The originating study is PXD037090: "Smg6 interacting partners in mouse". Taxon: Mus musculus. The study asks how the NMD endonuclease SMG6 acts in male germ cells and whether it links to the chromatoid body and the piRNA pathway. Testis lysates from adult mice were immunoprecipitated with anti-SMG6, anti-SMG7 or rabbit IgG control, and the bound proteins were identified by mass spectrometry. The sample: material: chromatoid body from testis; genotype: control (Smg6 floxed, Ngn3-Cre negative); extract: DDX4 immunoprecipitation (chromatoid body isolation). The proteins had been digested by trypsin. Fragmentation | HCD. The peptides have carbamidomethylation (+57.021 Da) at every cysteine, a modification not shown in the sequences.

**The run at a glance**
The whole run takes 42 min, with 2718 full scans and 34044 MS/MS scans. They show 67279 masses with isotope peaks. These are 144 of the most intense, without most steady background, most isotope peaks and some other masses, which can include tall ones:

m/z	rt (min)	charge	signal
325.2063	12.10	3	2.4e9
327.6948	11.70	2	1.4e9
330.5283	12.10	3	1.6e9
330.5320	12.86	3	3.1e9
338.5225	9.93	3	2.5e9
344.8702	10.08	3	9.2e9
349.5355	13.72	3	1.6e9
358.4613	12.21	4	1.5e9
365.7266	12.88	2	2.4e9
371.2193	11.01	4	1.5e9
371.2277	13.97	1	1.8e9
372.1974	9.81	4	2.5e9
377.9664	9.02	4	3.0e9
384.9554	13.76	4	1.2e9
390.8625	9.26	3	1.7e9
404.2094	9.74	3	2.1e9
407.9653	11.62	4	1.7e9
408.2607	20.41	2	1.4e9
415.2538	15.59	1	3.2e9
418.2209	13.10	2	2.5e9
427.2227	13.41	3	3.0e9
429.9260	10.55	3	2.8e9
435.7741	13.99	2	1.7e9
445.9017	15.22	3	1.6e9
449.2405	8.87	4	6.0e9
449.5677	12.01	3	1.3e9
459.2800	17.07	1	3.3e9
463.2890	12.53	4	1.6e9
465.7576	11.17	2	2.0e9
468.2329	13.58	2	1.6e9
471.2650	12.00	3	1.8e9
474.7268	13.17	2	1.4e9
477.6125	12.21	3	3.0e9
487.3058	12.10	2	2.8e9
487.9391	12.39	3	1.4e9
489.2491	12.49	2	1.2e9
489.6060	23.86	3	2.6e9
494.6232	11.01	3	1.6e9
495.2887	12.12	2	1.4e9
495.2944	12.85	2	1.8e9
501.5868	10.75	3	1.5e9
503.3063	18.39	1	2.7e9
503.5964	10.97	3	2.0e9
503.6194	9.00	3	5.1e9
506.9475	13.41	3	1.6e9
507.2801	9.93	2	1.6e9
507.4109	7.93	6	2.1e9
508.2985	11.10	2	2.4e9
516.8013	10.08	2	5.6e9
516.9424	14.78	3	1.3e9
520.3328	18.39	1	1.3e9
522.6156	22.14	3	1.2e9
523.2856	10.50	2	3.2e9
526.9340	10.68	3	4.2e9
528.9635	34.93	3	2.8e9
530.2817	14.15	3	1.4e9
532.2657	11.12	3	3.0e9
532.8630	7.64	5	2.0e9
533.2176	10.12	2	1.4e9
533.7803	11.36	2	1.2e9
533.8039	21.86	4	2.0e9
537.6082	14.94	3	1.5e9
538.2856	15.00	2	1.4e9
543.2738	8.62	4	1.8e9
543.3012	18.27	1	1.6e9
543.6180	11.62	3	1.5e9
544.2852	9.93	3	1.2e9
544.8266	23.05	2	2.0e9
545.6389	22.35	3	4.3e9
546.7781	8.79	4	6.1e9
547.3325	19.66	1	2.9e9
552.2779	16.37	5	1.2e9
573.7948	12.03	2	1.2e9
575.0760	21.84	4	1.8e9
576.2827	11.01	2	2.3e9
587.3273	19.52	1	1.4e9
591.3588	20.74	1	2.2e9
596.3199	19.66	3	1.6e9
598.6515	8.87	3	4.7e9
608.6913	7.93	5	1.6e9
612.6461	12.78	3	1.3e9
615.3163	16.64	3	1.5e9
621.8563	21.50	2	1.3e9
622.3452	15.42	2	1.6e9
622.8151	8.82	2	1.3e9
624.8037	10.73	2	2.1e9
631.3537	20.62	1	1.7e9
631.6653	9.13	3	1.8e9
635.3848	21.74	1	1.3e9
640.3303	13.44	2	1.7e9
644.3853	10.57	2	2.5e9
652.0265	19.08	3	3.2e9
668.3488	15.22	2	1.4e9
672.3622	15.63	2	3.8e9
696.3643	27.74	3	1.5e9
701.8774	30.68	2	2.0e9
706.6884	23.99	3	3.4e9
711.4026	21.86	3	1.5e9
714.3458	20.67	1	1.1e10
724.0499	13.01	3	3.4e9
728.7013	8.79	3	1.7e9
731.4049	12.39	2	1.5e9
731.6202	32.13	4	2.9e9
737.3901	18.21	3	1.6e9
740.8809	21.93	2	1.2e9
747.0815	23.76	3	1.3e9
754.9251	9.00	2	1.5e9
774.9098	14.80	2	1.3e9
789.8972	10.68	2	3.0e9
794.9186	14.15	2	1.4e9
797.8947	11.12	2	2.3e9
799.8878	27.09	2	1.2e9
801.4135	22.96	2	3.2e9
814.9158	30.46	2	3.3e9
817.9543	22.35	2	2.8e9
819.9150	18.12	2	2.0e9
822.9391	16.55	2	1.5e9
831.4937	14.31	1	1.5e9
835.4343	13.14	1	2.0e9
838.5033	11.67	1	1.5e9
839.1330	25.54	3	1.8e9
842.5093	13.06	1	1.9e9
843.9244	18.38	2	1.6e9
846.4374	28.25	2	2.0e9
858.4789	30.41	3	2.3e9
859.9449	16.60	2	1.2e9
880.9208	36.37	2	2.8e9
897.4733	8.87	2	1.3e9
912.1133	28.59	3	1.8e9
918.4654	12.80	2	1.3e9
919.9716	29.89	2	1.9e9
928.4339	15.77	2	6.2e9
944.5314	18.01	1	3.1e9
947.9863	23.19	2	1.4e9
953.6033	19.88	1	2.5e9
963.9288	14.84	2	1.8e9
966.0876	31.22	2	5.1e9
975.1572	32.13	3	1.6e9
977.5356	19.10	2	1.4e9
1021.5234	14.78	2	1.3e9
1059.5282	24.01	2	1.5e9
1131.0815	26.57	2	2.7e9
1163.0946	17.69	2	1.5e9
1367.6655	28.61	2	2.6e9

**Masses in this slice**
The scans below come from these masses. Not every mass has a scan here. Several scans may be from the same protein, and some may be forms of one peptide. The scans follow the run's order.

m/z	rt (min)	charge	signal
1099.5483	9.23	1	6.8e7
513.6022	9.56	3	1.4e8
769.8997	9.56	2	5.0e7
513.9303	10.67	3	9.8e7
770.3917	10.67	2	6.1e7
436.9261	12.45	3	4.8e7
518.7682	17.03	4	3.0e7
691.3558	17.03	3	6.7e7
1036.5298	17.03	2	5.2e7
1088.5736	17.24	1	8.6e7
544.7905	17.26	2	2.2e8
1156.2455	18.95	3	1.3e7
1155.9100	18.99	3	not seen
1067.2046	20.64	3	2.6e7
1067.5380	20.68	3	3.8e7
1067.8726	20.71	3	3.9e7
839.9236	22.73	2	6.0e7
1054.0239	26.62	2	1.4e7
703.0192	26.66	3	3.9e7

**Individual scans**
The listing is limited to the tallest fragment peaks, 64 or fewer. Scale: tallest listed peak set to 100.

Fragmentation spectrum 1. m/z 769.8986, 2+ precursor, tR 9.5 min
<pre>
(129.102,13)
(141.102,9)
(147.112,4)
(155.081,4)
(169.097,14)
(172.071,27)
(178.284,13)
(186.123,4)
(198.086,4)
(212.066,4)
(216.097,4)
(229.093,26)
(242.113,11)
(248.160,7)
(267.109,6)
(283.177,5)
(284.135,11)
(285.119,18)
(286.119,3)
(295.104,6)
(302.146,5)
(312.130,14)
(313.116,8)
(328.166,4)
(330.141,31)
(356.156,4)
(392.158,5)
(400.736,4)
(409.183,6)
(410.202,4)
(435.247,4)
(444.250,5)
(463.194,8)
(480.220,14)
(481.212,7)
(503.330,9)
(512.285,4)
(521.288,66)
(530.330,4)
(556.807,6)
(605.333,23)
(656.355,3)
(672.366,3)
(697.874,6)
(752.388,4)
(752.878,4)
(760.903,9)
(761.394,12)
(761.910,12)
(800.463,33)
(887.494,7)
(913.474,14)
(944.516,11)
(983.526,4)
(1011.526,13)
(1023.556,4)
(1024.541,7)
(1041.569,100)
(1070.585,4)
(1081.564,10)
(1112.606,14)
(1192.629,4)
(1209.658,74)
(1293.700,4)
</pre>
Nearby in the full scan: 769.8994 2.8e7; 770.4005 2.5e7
Peak annotations:
- y(1) +K, 147.112
- y(4) +SLR, 503.330
- y(7) +PAE, 800.463
- y(8) +S, 887.494
- y(8)^2+, 444.250
- y(9) +G, 944.516
- y(10) +P, 1041.569
- y(10)^2+, 521.288
- y(11) +A, 1112.606
- y(11)^2+, 556.807
- y(12) +P, 1209.658
- y(12)^2+, 605.333
- b(2) +NG, 172.071
- b(3) +G, 229.093
- b(4) +T, 330.141
- y(1)-H2O, 129.102
- y(8)-H2O^2+, 435.247
- y(10)-H2O, 1023.556
- y(10)-NH3, 1024.541
- y(10)-H2O^2+, 512.285
- y(12)-NH3, 1192.629
- b(3)-NH3, 212.066
- b(4)-H2O, 312.130
- b(4)-NH3, 313.116
- b(5)-H2O, 409.183
- b(6)-H2O, 480.220
- a(4), 302.146
- PA-CO internal, 141.102
- PG internal, 155.081
- PA internal, 169.097
- GGT-H2O internal, 198.086
- GGT internal, 216.097
- PGS internal, 242.113
- PAPGS internal, 410.202
Best candidate: NGGTPAPGSPAESLRK, probability 0.99
Protein: Tudor domain-containing protein 7 (Tdrd7, Q8K1H1)

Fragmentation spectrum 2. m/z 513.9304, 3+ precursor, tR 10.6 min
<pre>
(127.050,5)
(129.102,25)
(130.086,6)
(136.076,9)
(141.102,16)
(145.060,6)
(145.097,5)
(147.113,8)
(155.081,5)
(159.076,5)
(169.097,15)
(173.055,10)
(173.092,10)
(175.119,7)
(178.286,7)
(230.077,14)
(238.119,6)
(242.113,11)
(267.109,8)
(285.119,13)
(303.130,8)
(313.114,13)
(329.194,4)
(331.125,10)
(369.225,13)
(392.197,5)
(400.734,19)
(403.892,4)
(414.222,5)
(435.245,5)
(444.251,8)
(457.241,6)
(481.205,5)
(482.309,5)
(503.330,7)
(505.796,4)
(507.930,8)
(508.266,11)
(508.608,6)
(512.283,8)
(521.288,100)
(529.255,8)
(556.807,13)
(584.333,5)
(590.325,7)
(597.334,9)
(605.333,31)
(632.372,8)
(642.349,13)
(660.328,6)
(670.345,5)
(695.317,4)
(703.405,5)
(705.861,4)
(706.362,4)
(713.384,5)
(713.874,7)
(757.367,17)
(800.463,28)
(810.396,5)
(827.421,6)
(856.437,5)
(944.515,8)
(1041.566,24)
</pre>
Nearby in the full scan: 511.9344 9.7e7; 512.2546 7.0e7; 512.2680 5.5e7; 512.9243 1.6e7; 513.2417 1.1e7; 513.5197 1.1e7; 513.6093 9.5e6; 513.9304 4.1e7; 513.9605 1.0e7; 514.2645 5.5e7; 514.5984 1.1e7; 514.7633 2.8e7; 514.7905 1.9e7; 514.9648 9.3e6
Compared with scan 1, this peptide measures about 0.99 Da heavier. Shared peaks include that scan's y(4), y(7), y(8)^2+, y(9), y(10), y(10)^2+, y(11)^2+ and y(12)^2+. Shifted by that mass: that scan's b(2) to 173.055, b(3) to 230.077, b(4) to 331.125.
Peak annotations:
- y(1) +K, 147.113
- y(4) +SLR, 503.330
- y(5) +E, 632.372
- y(6) +A, 703.405
- y(7) +P, 800.463
- y(7)^2+, 400.734
- y(8)^2+ +S, 444.251
- y(9) +G, 944.515
- y(10) +P, 1041.566
- y(10)^2+, 521.288
- y(11)^2+ +A, 556.807
- y(12)^2+ +P, 605.333
- b(2) +N(deam)G, 173.055
- b(3) +G, 230.077
- b(4) +T, 331.125
- y(1)-H2O, 129.102
- y(1)-NH3, 130.086
- y(8)-H2O^2+, 435.245
- y(10)-H2O^2+, 512.283
- b(4)-H2O, 313.114
- b(6)-H2O, 481.205
- a(2), 145.060
- a(4), 303.130
- parent-H2O^3+, 507.930
- PA-CO internal, 141.102
- PG internal, 155.081
- GT internal, 159.076
- PA internal, 169.097
- PGS internal, 242.113
- parent-H2O^3+ iso1, 508.266
Best candidate: N(deam)GGTPAPGSPAESLRK, probability 0.98
Protein: Tudor domain-containing protein 7 (Tdrd7, Q8K1H1)

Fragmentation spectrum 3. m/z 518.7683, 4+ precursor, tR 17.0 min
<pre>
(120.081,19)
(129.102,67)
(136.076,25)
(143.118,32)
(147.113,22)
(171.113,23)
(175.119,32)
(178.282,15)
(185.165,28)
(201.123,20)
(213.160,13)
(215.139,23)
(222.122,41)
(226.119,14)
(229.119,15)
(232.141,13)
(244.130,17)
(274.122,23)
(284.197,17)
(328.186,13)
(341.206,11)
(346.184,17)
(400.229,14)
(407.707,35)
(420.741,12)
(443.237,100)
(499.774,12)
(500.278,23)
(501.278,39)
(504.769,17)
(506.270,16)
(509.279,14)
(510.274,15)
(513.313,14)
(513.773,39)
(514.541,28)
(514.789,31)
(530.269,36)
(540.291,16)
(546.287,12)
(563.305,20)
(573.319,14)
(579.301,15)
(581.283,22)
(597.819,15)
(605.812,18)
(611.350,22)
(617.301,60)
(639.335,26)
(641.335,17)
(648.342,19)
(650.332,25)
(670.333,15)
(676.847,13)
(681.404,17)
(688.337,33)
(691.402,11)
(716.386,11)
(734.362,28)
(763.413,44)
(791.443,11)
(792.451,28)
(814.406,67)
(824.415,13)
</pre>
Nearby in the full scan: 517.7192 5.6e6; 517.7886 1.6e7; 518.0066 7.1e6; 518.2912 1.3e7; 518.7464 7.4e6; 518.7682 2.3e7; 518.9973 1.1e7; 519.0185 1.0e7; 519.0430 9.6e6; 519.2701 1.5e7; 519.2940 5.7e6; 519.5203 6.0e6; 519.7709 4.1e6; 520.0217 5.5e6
Peak annotations:
- y(1) +R, 175.119
- y(3) +GN, 346.184
- y(4) +P, 443.237
- y(4)^2+, 222.122
- y(5) +S, 530.269
- y(6) +S, 617.301
- y(7) +A, 688.337
- b(9)^2+, 513.773
- b(10)^2+ +V, 563.305
- y(7)-H2O, 670.333
- y(14)-H2O^2+, 650.332
- b(9)-H2O^2+, 504.769
- b(11)-H2O^2+, 597.819
- b(12)-H2O^2+, 648.342
- TAA-H2O internal, 226.119
- TAA internal, 244.130
- immonium F, 120.081
Best candidate: HQKDVFLSAVSTAASSPGNR, probability 0.90
Protein: Tudor domain-containing protein 7 (Tdrd7, Q8K1H1)

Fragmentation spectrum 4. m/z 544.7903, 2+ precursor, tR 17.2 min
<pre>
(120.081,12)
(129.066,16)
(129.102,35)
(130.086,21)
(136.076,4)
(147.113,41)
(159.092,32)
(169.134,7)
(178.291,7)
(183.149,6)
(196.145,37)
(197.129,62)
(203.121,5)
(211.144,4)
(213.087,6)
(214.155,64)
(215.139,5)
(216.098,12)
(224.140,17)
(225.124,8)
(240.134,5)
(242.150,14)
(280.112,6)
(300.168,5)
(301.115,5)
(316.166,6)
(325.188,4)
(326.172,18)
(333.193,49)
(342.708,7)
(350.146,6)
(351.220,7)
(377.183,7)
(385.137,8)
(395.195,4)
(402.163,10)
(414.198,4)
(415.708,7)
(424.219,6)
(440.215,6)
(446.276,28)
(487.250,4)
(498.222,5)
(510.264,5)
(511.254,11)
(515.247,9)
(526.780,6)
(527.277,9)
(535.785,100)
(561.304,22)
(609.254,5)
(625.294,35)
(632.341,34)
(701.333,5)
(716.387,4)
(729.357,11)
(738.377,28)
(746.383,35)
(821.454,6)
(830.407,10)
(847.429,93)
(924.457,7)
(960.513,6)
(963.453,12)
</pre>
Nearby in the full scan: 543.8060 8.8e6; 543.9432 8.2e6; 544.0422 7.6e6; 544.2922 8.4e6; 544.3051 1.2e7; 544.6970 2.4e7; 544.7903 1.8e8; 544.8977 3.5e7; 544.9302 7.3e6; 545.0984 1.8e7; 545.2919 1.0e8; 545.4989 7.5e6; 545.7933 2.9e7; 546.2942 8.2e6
Peak annotations:
- y(1) +K, 147.113
- y(2) +W, 333.193
- y(3) +L, 446.276
- y(4) +D, 561.304
- y(5) +A, 632.341
- y(6) +N, 746.383
- y(7) +T, 847.429
- y(7)^2+, 424.219
- y(8) +I, 960.513
- b(2) +QI, 242.150
- y(1)-H2O, 129.102
- y(1)-NH3, 130.086
- y(2)-NH3, 316.166
- y(6)-NH3, 729.357
- y(7)-NH3, 830.407
- y(7)-NH3^2+, 415.708
- b(2)-H2O, 224.140
- b(2)-NH3, 225.124
- b(3)-H2O, 325.188
- b(3)-NH3, 326.172
- b(4)-NH3, 440.215
- b(5)-H2O, 510.264
- b(5)-NH3, 511.254
- b(6)-H2O, 625.294
- b(7)-H2O, 738.377
- b(8)-H2O, 924.457
- a(2), 214.155
- parent-H2O^2+, 535.785
- IT-H2O internal, 197.129
- IT internal, 215.139
- TN internal, 216.098
- NAD internal, 301.115
- TNAD internal, 402.163
- NADL internal, 414.198
- immonium W, 159.092
Best candidate: QITNADLWK, probability 0.99
Protein: Tudor domain-containing protein 7 (Tdrd7, Q8K1H1)

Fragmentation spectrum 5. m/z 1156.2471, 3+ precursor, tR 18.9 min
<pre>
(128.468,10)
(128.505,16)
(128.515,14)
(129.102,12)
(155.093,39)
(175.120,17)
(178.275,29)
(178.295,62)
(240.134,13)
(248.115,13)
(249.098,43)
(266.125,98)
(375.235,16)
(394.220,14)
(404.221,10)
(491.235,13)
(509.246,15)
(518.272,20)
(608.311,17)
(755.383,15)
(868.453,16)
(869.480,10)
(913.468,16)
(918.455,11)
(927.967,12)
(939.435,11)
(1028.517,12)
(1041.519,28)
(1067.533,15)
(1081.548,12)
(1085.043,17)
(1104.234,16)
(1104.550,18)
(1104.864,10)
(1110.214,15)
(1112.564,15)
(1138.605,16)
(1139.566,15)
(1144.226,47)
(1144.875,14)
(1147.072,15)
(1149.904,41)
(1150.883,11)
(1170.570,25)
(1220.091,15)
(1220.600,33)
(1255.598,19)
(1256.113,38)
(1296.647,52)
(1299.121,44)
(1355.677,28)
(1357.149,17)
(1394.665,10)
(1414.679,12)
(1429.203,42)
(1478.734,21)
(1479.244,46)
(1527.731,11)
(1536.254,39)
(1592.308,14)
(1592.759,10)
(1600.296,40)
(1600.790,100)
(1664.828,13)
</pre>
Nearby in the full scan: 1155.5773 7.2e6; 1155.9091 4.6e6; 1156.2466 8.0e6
Peak annotations:
- y(1) +R, 175.120
- y(3) +SL, 375.235
- y(9), 913.468
- y(11) +PA, 1081.548
- y(14) +GGT, 1296.647
- y(19)^2+, 918.455
- y(25)^2+, 1170.570
- y(26)^2+ +V, 1220.091
- y(27)^2+ +A, 1255.598
- y(28)^2+ +S, 1299.121
- y(29)^2+ +L, 1355.677
- y(30)^2+ +F, 1429.203
- y(31)^2+ +V, 1478.734
- y(32)^2+ +D, 1536.254
- y(33)^2+ +K, 1600.296
- b(2) +HQ, 266.125
- b(3) +K, 394.220
- b(4) +D, 509.246
- b(5) +V, 608.311
- b(6) +F, 755.383
- b(7) +L, 868.453
- b(21)^2+, 1085.043
- y(15)-NH3, 1394.665
- y(17)-NH3, 1664.828
- y(23)-H2O^2+, 1067.533
- y(32)-NH3^2+, 1527.731
- b(2)-H2O, 248.115
- b(2)-NH3, 249.098
- b(4)-H2O, 491.235
- b(22)-H2O^2+, 1104.550
- parent-NH3^3+, 1149.904
- y(26)^2+ iso1, 1220.600
- y(31)^2+ iso1, 1479.244
- y(33)^2+ iso1, 1600.790
Best candidate: HQKDVFLSAVSTAASSPGNRN(deam)GGTPAPGSPAESLR at M+2, probability 0.90
Protein: Tudor domain-containing protein 7 (Tdrd7, Q8K1H1)

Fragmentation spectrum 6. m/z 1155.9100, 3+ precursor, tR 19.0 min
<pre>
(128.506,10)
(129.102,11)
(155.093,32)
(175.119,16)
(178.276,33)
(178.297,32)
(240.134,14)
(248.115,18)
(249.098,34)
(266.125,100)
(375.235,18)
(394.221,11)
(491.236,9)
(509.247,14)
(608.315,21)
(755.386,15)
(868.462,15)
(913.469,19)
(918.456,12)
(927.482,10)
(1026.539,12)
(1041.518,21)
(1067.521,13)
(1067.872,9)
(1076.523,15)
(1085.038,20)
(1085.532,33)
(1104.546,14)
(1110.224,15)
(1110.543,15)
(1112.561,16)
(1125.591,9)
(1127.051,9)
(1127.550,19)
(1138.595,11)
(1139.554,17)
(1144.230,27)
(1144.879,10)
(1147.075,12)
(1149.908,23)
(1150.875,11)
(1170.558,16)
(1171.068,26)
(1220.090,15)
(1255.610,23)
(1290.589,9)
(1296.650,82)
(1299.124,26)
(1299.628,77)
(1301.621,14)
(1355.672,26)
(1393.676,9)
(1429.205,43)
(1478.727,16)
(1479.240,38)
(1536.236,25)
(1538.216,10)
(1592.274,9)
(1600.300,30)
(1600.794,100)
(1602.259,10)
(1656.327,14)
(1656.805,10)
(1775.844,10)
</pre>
Peak annotations:
- y(1) +R, 175.119
- y(3) +SL, 375.235
- y(9), 913.469
- y(14), 1296.650
- y(19)^2+, 918.456
- y(23)^2+, 1076.523
- y(24)^2+ +T, 1127.051
- y(25)^2+ +S, 1170.558
- y(26)^2+ +V, 1220.090
- y(27)^2+ +A, 1255.610
- y(28)^2+ +S, 1299.124
- y(29)^2+ +L, 1355.672
- y(30)^2+ +F, 1429.205
- y(31)^2+ +V, 1478.727
- y(32)^2+ +D, 1536.236
- y(33)^2+ +K, 1600.300
- b(2) +HQ, 266.125
- b(3) +K, 394.221
- b(4) +D, 509.247
- b(5) +V, 608.315
- b(6) +F, 755.386
- b(7) +L, 868.462
- b(9) +SA, 1026.539
- b(10) +V, 1125.591
- b(21)^2+, 1085.038
- y(15)-H2O, 1393.676
- y(23)-H2O^2+, 1067.521
- b(2)-H2O, 248.115
- b(2)-NH3, 249.098
- b(4)-H2O, 491.236
- b(22)-H2O^2+, 1104.546
- parent-NH3^3+, 1149.908
- b(21)^2+ iso1, 1085.532
- y(24)^2+ iso1, 1127.550
- y(25)^2+ iso1, 1171.068
- y(28)^2+ iso1, 1299.628
- y(31)^2+ iso1, 1479.240
- y(33)^2+ iso1, 1600.794
Best candidate: HQKDVFLSAVSTAASSPGNRN(deam)GGTPAPGSPAESLR at M+1, probability 0.90
Protein: Tudor domain-containing protein 7 (Tdrd7, Q8K1H1)

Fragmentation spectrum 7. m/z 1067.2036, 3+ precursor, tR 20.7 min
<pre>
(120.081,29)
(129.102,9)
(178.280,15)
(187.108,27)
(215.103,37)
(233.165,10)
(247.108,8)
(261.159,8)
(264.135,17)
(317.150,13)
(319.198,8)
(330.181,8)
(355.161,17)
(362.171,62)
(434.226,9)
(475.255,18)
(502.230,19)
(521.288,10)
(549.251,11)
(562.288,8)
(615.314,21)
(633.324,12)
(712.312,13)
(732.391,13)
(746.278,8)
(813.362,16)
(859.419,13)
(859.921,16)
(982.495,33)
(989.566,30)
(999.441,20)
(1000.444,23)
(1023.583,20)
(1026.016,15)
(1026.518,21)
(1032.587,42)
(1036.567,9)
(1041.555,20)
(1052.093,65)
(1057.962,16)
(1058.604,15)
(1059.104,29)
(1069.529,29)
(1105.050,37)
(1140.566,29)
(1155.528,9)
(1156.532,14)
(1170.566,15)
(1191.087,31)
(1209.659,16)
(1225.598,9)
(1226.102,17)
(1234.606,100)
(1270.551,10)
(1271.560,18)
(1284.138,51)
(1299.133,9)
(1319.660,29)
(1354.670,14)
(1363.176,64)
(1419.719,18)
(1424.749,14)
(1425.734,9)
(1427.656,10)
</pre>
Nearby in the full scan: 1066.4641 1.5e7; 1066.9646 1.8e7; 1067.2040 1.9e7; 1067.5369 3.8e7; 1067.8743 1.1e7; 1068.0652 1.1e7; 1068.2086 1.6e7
Peak annotations:
- y(10)^2+, 521.288
- y(12) +PA, 1209.659
- y(15) +GGT, 1424.749
- y(20)^2+, 982.495
- y(21)^2+ +S, 1026.016
- y(22)^2+ +S, 1069.529
- y(23)^2+ +A, 1105.050
- y(24)^2+ +A, 1140.566
- y(25)^2+ +T, 1191.087
- y(26)^2+ +S, 1234.606
- y(27)^2+ +V, 1284.138
- y(28)^2+ +A, 1319.660
- y(29)^2+ +S, 1363.176
- y(30)^2+ +L, 1419.719
- b(2) +DV, 215.103
- b(3) +F, 362.171
- b(4) +L, 475.255
- b(5) +S, 562.288
- b(6) +A, 633.324
- b(7) +V, 732.391
- y(1)-H2O, 129.102
- y(26)-H2O^2+, 1225.598
- y(26)-NH3^2+, 1226.102
- y(29)-NH3^2+, 1354.670
- b(6)-H2O, 615.314
- a(2), 187.108
- FL-CO internal, 233.165
- FL internal, 261.159
- immonium F, 120.081
- y(21)^2+ iso1, 1026.518
Best candidate: DVFLSAVSTAASSPGNRN(deam)GGTPAPGSPAESLRK, probability 0.85
Protein: Tudor domain-containing protein 7 (Tdrd7, Q8K1H1)

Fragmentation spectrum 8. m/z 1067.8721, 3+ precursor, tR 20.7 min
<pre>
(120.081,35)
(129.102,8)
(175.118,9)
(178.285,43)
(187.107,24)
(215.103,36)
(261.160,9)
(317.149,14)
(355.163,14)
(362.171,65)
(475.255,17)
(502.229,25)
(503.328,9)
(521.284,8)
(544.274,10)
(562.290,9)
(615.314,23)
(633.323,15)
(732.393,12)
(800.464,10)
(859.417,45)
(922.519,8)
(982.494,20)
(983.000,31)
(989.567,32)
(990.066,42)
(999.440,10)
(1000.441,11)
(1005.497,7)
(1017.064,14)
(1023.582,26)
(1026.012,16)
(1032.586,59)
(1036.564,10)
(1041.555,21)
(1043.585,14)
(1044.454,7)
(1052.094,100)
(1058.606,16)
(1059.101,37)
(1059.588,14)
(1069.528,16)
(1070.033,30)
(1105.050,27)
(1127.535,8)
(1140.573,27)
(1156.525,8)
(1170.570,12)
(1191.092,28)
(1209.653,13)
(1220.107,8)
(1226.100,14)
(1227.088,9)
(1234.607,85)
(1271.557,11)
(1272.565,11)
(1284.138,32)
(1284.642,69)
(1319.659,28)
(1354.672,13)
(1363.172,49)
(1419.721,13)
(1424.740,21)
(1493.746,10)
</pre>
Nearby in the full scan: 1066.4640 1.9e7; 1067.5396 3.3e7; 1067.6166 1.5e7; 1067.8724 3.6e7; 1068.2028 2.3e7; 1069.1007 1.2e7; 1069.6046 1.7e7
Peak annotations:
- y(4), 503.328
- y(7) +PAE, 800.464
- y(10) +PGS, 1041.555
- y(10)^2+, 521.284
- y(12) +PA, 1209.653
- y(15) +GGT, 1424.740
- y(20)^2+, 982.494
- y(21)^2+ +S, 1026.012
- y(22)^2+ +S, 1069.528
- y(23)^2+ +A, 1105.050
- y(24)^2+ +A, 1140.573
- y(25)^2+ +T, 1191.092
- y(26)^2+ +S, 1234.607
- y(27)^2+ +V, 1284.138
- y(28)^2+ +A, 1319.659
- y(29)^2+ +S, 1363.172
- y(30)^2+ +L, 1419.721
- b(2) +DV, 215.103
- b(3) +F, 362.171
- b(4) +L, 475.255
- b(5) +S, 562.290
- b(6) +A, 633.323
- b(7) +V, 732.393
- y(1)-H2O, 129.102
- y(26)-NH3^2+, 1226.100
- y(29)-NH3^2+, 1354.672
- b(5)-H2O, 544.274
- b(6)-H2O, 615.314
- a(2), 187.107
- FL internal, 261.160
- immonium F, 120.081
- y(20)^2+ iso1, 983.000
- y(22)^2+ iso1, 1070.033
- y(27)^2+ iso1, 1284.642
Best candidate: DVFLSAVSTAASSPGNRN(deam)GGTPAPGSPAESLRK at M+2, probability 0.85
Protein: Tudor domain-containing protein 7 (Tdrd7, Q8K1H1)

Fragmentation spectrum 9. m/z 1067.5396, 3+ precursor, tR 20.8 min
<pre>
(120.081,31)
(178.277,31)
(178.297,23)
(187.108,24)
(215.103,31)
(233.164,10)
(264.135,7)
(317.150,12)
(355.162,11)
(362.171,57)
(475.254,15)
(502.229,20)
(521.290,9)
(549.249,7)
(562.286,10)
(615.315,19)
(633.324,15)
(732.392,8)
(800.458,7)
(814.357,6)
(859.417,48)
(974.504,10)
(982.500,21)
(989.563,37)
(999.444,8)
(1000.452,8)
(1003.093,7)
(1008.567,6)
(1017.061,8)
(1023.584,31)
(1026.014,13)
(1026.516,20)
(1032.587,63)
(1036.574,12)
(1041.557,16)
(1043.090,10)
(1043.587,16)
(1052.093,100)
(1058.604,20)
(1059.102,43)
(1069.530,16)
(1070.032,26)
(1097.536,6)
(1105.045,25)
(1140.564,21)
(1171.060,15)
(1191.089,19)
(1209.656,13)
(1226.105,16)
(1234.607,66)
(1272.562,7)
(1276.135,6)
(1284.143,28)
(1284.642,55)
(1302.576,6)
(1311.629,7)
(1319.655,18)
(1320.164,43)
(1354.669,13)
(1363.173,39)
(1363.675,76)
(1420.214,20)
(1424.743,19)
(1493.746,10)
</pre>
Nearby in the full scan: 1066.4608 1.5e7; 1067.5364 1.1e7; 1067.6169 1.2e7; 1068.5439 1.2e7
Peak annotations:
- y(7), 800.458
- y(10) +PGS, 1041.557
- y(10)^2+, 521.290
- y(12) +PA, 1209.656
- y(15) +GGT, 1424.743
- y(20)^2+, 982.500
- y(21)^2+ +S, 1026.014
- y(22)^2+ +S, 1069.530
- y(23)^2+ +A, 1105.045
- y(24)^2+ +A, 1140.564
- y(25)^2+ +T, 1191.089
- y(26)^2+ +S, 1234.607
- y(27)^2+ +V, 1284.143
- y(28)^2+ +A, 1319.655
- y(29)^2+ +S, 1363.173
- b(2) +DV, 215.103
- b(3) +F, 362.171
- b(4) +L, 475.254
- b(5) +S, 562.286
- b(6) +A, 633.324
- b(7) +V, 732.392
- y(26)-NH3^2+, 1226.105
- y(29)-NH3^2+, 1354.669
- b(6)-H2O, 615.315
- a(2), 187.108
- immonium F, 120.081
- y(21)^2+ iso1, 1026.516
- y(22)^2+ iso1, 1070.032
- y(27)^2+ iso1, 1284.642
- y(28)^2+ iso1, 1320.164
- y(29)^2+ iso1, 1363.675
Best candidate: DVFLSAVSTAASSPGNRN(deam)GGTPAPGSPAESLRK at M+1, probability 0.85
Protein: Tudor domain-containing protein 7 (Tdrd7, Q8K1H1)

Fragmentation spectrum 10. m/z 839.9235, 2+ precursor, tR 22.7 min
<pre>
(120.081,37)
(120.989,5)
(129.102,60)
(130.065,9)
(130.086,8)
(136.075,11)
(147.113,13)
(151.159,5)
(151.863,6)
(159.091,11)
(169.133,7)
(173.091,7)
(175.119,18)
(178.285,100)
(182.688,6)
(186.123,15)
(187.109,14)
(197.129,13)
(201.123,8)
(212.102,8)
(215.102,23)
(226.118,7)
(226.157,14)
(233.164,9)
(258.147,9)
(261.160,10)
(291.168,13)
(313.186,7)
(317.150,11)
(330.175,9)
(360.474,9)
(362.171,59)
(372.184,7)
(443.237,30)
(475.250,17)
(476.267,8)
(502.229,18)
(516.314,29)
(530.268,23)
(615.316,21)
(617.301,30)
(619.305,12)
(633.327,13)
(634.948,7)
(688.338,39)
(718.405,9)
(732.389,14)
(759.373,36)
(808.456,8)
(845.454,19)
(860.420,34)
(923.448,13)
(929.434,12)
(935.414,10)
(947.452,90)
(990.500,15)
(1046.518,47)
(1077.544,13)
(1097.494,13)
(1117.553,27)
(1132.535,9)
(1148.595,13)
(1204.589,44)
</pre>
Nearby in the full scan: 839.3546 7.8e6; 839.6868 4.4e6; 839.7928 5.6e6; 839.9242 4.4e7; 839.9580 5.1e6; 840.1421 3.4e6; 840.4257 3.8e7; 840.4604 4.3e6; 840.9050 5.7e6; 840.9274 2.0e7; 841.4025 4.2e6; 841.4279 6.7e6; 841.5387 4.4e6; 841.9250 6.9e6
Relative to scan 3, this peptide measures about 393.21 Da lighter. Shared peaks include that scan's y(1), y(4), y(5), y(6) and y(7).
Peak annotations:
- y(1) +R, 175.119
- y(4) +PGN, 443.237
- y(5) +S, 530.268
- y(6) +S, 617.301
- y(7) +A, 688.338
- y(8) +A, 759.373
- y(9) +T, 860.420
- y(10) +S, 947.452
- y(11) +V, 1046.518
- y(12) +A, 1117.553
- y(13) +S, 1204.589
- b(2) +DV, 215.102
- b(3) +F, 362.171
- b(4) +L, 475.250
- b(6) +SA, 633.327
- b(7) +V, 732.389
- y(10)-H2O, 929.434
- b(6)-H2O, 615.316
- a(2), 187.109
- TA internal, 173.091
- LS internal, 201.123
- FL-CO internal, 233.164
- SAV internal, 258.147
- FL internal, 261.160
- immonium F, 120.081
Best candidate: DVFLSAVSTAASSPGNR, probability 0.99
Protein: Tudor domain-containing protein 7 (Tdrd7, Q8K1H1)

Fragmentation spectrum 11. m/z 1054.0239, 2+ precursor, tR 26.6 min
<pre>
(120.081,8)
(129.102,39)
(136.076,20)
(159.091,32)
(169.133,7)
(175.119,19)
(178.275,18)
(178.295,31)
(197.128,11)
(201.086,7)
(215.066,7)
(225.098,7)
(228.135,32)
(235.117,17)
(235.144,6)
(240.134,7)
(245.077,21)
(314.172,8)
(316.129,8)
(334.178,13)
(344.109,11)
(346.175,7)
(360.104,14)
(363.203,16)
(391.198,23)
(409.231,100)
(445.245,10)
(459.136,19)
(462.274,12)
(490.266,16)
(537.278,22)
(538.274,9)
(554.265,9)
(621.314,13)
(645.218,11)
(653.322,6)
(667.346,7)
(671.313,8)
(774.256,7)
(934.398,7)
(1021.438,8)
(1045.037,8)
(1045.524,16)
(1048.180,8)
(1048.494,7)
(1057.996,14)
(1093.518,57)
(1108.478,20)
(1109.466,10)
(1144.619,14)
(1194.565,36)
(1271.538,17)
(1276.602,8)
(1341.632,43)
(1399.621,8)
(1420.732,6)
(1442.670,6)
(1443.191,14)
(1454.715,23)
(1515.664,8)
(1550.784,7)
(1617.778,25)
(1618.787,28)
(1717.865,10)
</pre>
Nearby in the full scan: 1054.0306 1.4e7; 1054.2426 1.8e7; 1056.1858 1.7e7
Peak annotations:
- y(1) +R, 175.119
- y(3) +PH, 409.231
- y(5) +PD, 621.314
- y(9), 1093.518
- y(10) +T, 1194.565
- y(11) +F, 1341.632
- y(12) +L, 1454.715
- y(13) +Y, 1617.778
- b(3) +GVA, 228.135
- b(4) +Y, 391.198
- b(5) +V, 490.266
- a(2), 129.102
- a(4), 363.203
- a(5), 462.274
- PH internal, 235.117
- VAY internal, 334.178
- FTP internal, 346.175
- immonium F, 120.081
- immonium Y, 136.076
- y(13) iso1, 1618.787
Best candidate: GVAYVYLFTPNNFPDPHR, probability 0.99
Protein: Tudor domain-containing protein 7 (Tdrd7, Q8K1H1)

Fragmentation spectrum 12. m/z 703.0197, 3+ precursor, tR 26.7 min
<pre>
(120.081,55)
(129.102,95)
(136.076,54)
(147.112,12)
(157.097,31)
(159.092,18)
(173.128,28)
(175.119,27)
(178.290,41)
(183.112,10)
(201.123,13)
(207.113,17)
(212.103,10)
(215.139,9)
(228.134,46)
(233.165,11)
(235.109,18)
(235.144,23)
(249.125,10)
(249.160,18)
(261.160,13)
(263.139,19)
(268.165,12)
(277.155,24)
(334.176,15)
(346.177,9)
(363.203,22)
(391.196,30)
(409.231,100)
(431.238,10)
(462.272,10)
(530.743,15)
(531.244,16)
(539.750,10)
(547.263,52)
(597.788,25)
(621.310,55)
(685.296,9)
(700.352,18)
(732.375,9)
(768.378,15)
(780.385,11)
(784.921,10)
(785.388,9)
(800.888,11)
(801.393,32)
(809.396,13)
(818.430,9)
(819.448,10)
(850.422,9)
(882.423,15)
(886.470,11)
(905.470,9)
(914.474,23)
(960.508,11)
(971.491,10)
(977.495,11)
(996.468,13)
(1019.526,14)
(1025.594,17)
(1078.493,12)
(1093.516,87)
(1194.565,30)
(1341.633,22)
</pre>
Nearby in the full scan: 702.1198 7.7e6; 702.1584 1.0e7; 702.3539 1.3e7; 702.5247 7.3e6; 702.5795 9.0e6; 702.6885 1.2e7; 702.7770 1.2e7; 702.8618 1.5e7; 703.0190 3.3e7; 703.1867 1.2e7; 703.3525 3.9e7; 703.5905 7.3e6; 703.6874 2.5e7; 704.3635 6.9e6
The same neutral mass as scan 11, at another charge and at about the same time. Recurring here: that scan's b(3), b(4), y(1), y(3), y(5), y(9), y(10) and y(11).
Peak annotations:
- y(1) +R, 175.119
- y(3) +PH, 409.231
- y(5) +PD, 621.310
- y(6) +F, 768.378
- y(7) +N, 882.423
- y(8) +N, 996.468
- y(9) +P, 1093.516
- y(9)^2+, 547.263
- y(10) +T, 1194.565
- y(10)^2+, 597.788
- y(11) +F, 1341.633
- y(13)^2+ +YL, 809.396
- b(2) +GV, 157.097
- b(3) +A, 228.134
- b(4) +Y, 391.196
- y(13)-NH3^2+, 800.888
- y(14)-NH3^2+, 850.422
- a(2), 129.102
- a(4), 363.203
- AY-CO internal, 207.113
- PN internal, 212.103
- LF-CO internal, 233.165
- AY internal, 235.109
- YV-CO internal, 235.144
- FT internal, 249.125
- YL-CO internal, 249.160
- LF internal, 261.160
- YV internal, 263.139
- YL internal, 277.155
- VAY internal, 334.176
- FTP internal, 346.177
- PNNFPD internal, 685.296
- immonium F, 120.081
- immonium Y, 136.076
Best candidate: GVAYVYLFTPNNFPDPHR, probability 0.99
Protein: Tudor domain-containing protein 7 (Tdrd7, Q8K1H1)

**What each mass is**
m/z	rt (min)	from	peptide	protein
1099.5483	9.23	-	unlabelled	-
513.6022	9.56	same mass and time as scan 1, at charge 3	NGGTPAPGSPAESLRK	Tdrd7
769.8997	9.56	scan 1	NGGTPAPGSPAESLRK	Tdrd7
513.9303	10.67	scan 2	N(deam)GGTPAPGSPAESLRK	Tdrd7
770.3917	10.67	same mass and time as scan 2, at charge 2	N(deam)GGTPAPGSPAESLRK	Tdrd7
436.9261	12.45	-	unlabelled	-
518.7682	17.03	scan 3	HQKDVFLSAVSTAASSPGNR	Tdrd7
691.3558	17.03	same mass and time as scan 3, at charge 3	HQKDVFLSAVSTAASSPGNR	Tdrd7
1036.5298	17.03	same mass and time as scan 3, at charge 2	HQKDVFLSAVSTAASSPGNR	Tdrd7
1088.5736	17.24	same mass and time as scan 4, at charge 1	QITNADLWK	Tdrd7
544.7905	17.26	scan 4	QITNADLWK	Tdrd7
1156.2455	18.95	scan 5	HQKDVFLSAVSTAASSPGNRN(deam)GGTPAPGSPAESLR at M+2	Tdrd7
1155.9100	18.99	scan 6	HQKDVFLSAVSTAASSPGNRN(deam)GGTPAPGSPAESLR at M+1	Tdrd7
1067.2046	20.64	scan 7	DVFLSAVSTAASSPGNRN(deam)GGTPAPGSPAESLRK	Tdrd7
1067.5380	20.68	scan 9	DVFLSAVSTAASSPGNRN(deam)GGTPAPGSPAESLRK at M+1	Tdrd7
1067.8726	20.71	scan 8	DVFLSAVSTAASSPGNRN(deam)GGTPAPGSPAESLRK at M+2	Tdrd7
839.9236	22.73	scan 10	DVFLSAVSTAASSPGNR	Tdrd7
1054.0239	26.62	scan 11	GVAYVYLFTPNNFPDPHR	Tdrd7
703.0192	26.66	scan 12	GVAYVYLFTPNNFPDPHR	Tdrd7

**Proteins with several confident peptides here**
- Scans 1, 2, 3, 4, 5, 6, 7, 8, 9, 10, 11 and 12: 7 peptides of Tudor domain-containing protein 7 (Tdrd7, Q8K1H1). These scans cover residues 801-818 and 823-867 of its 1086 residues.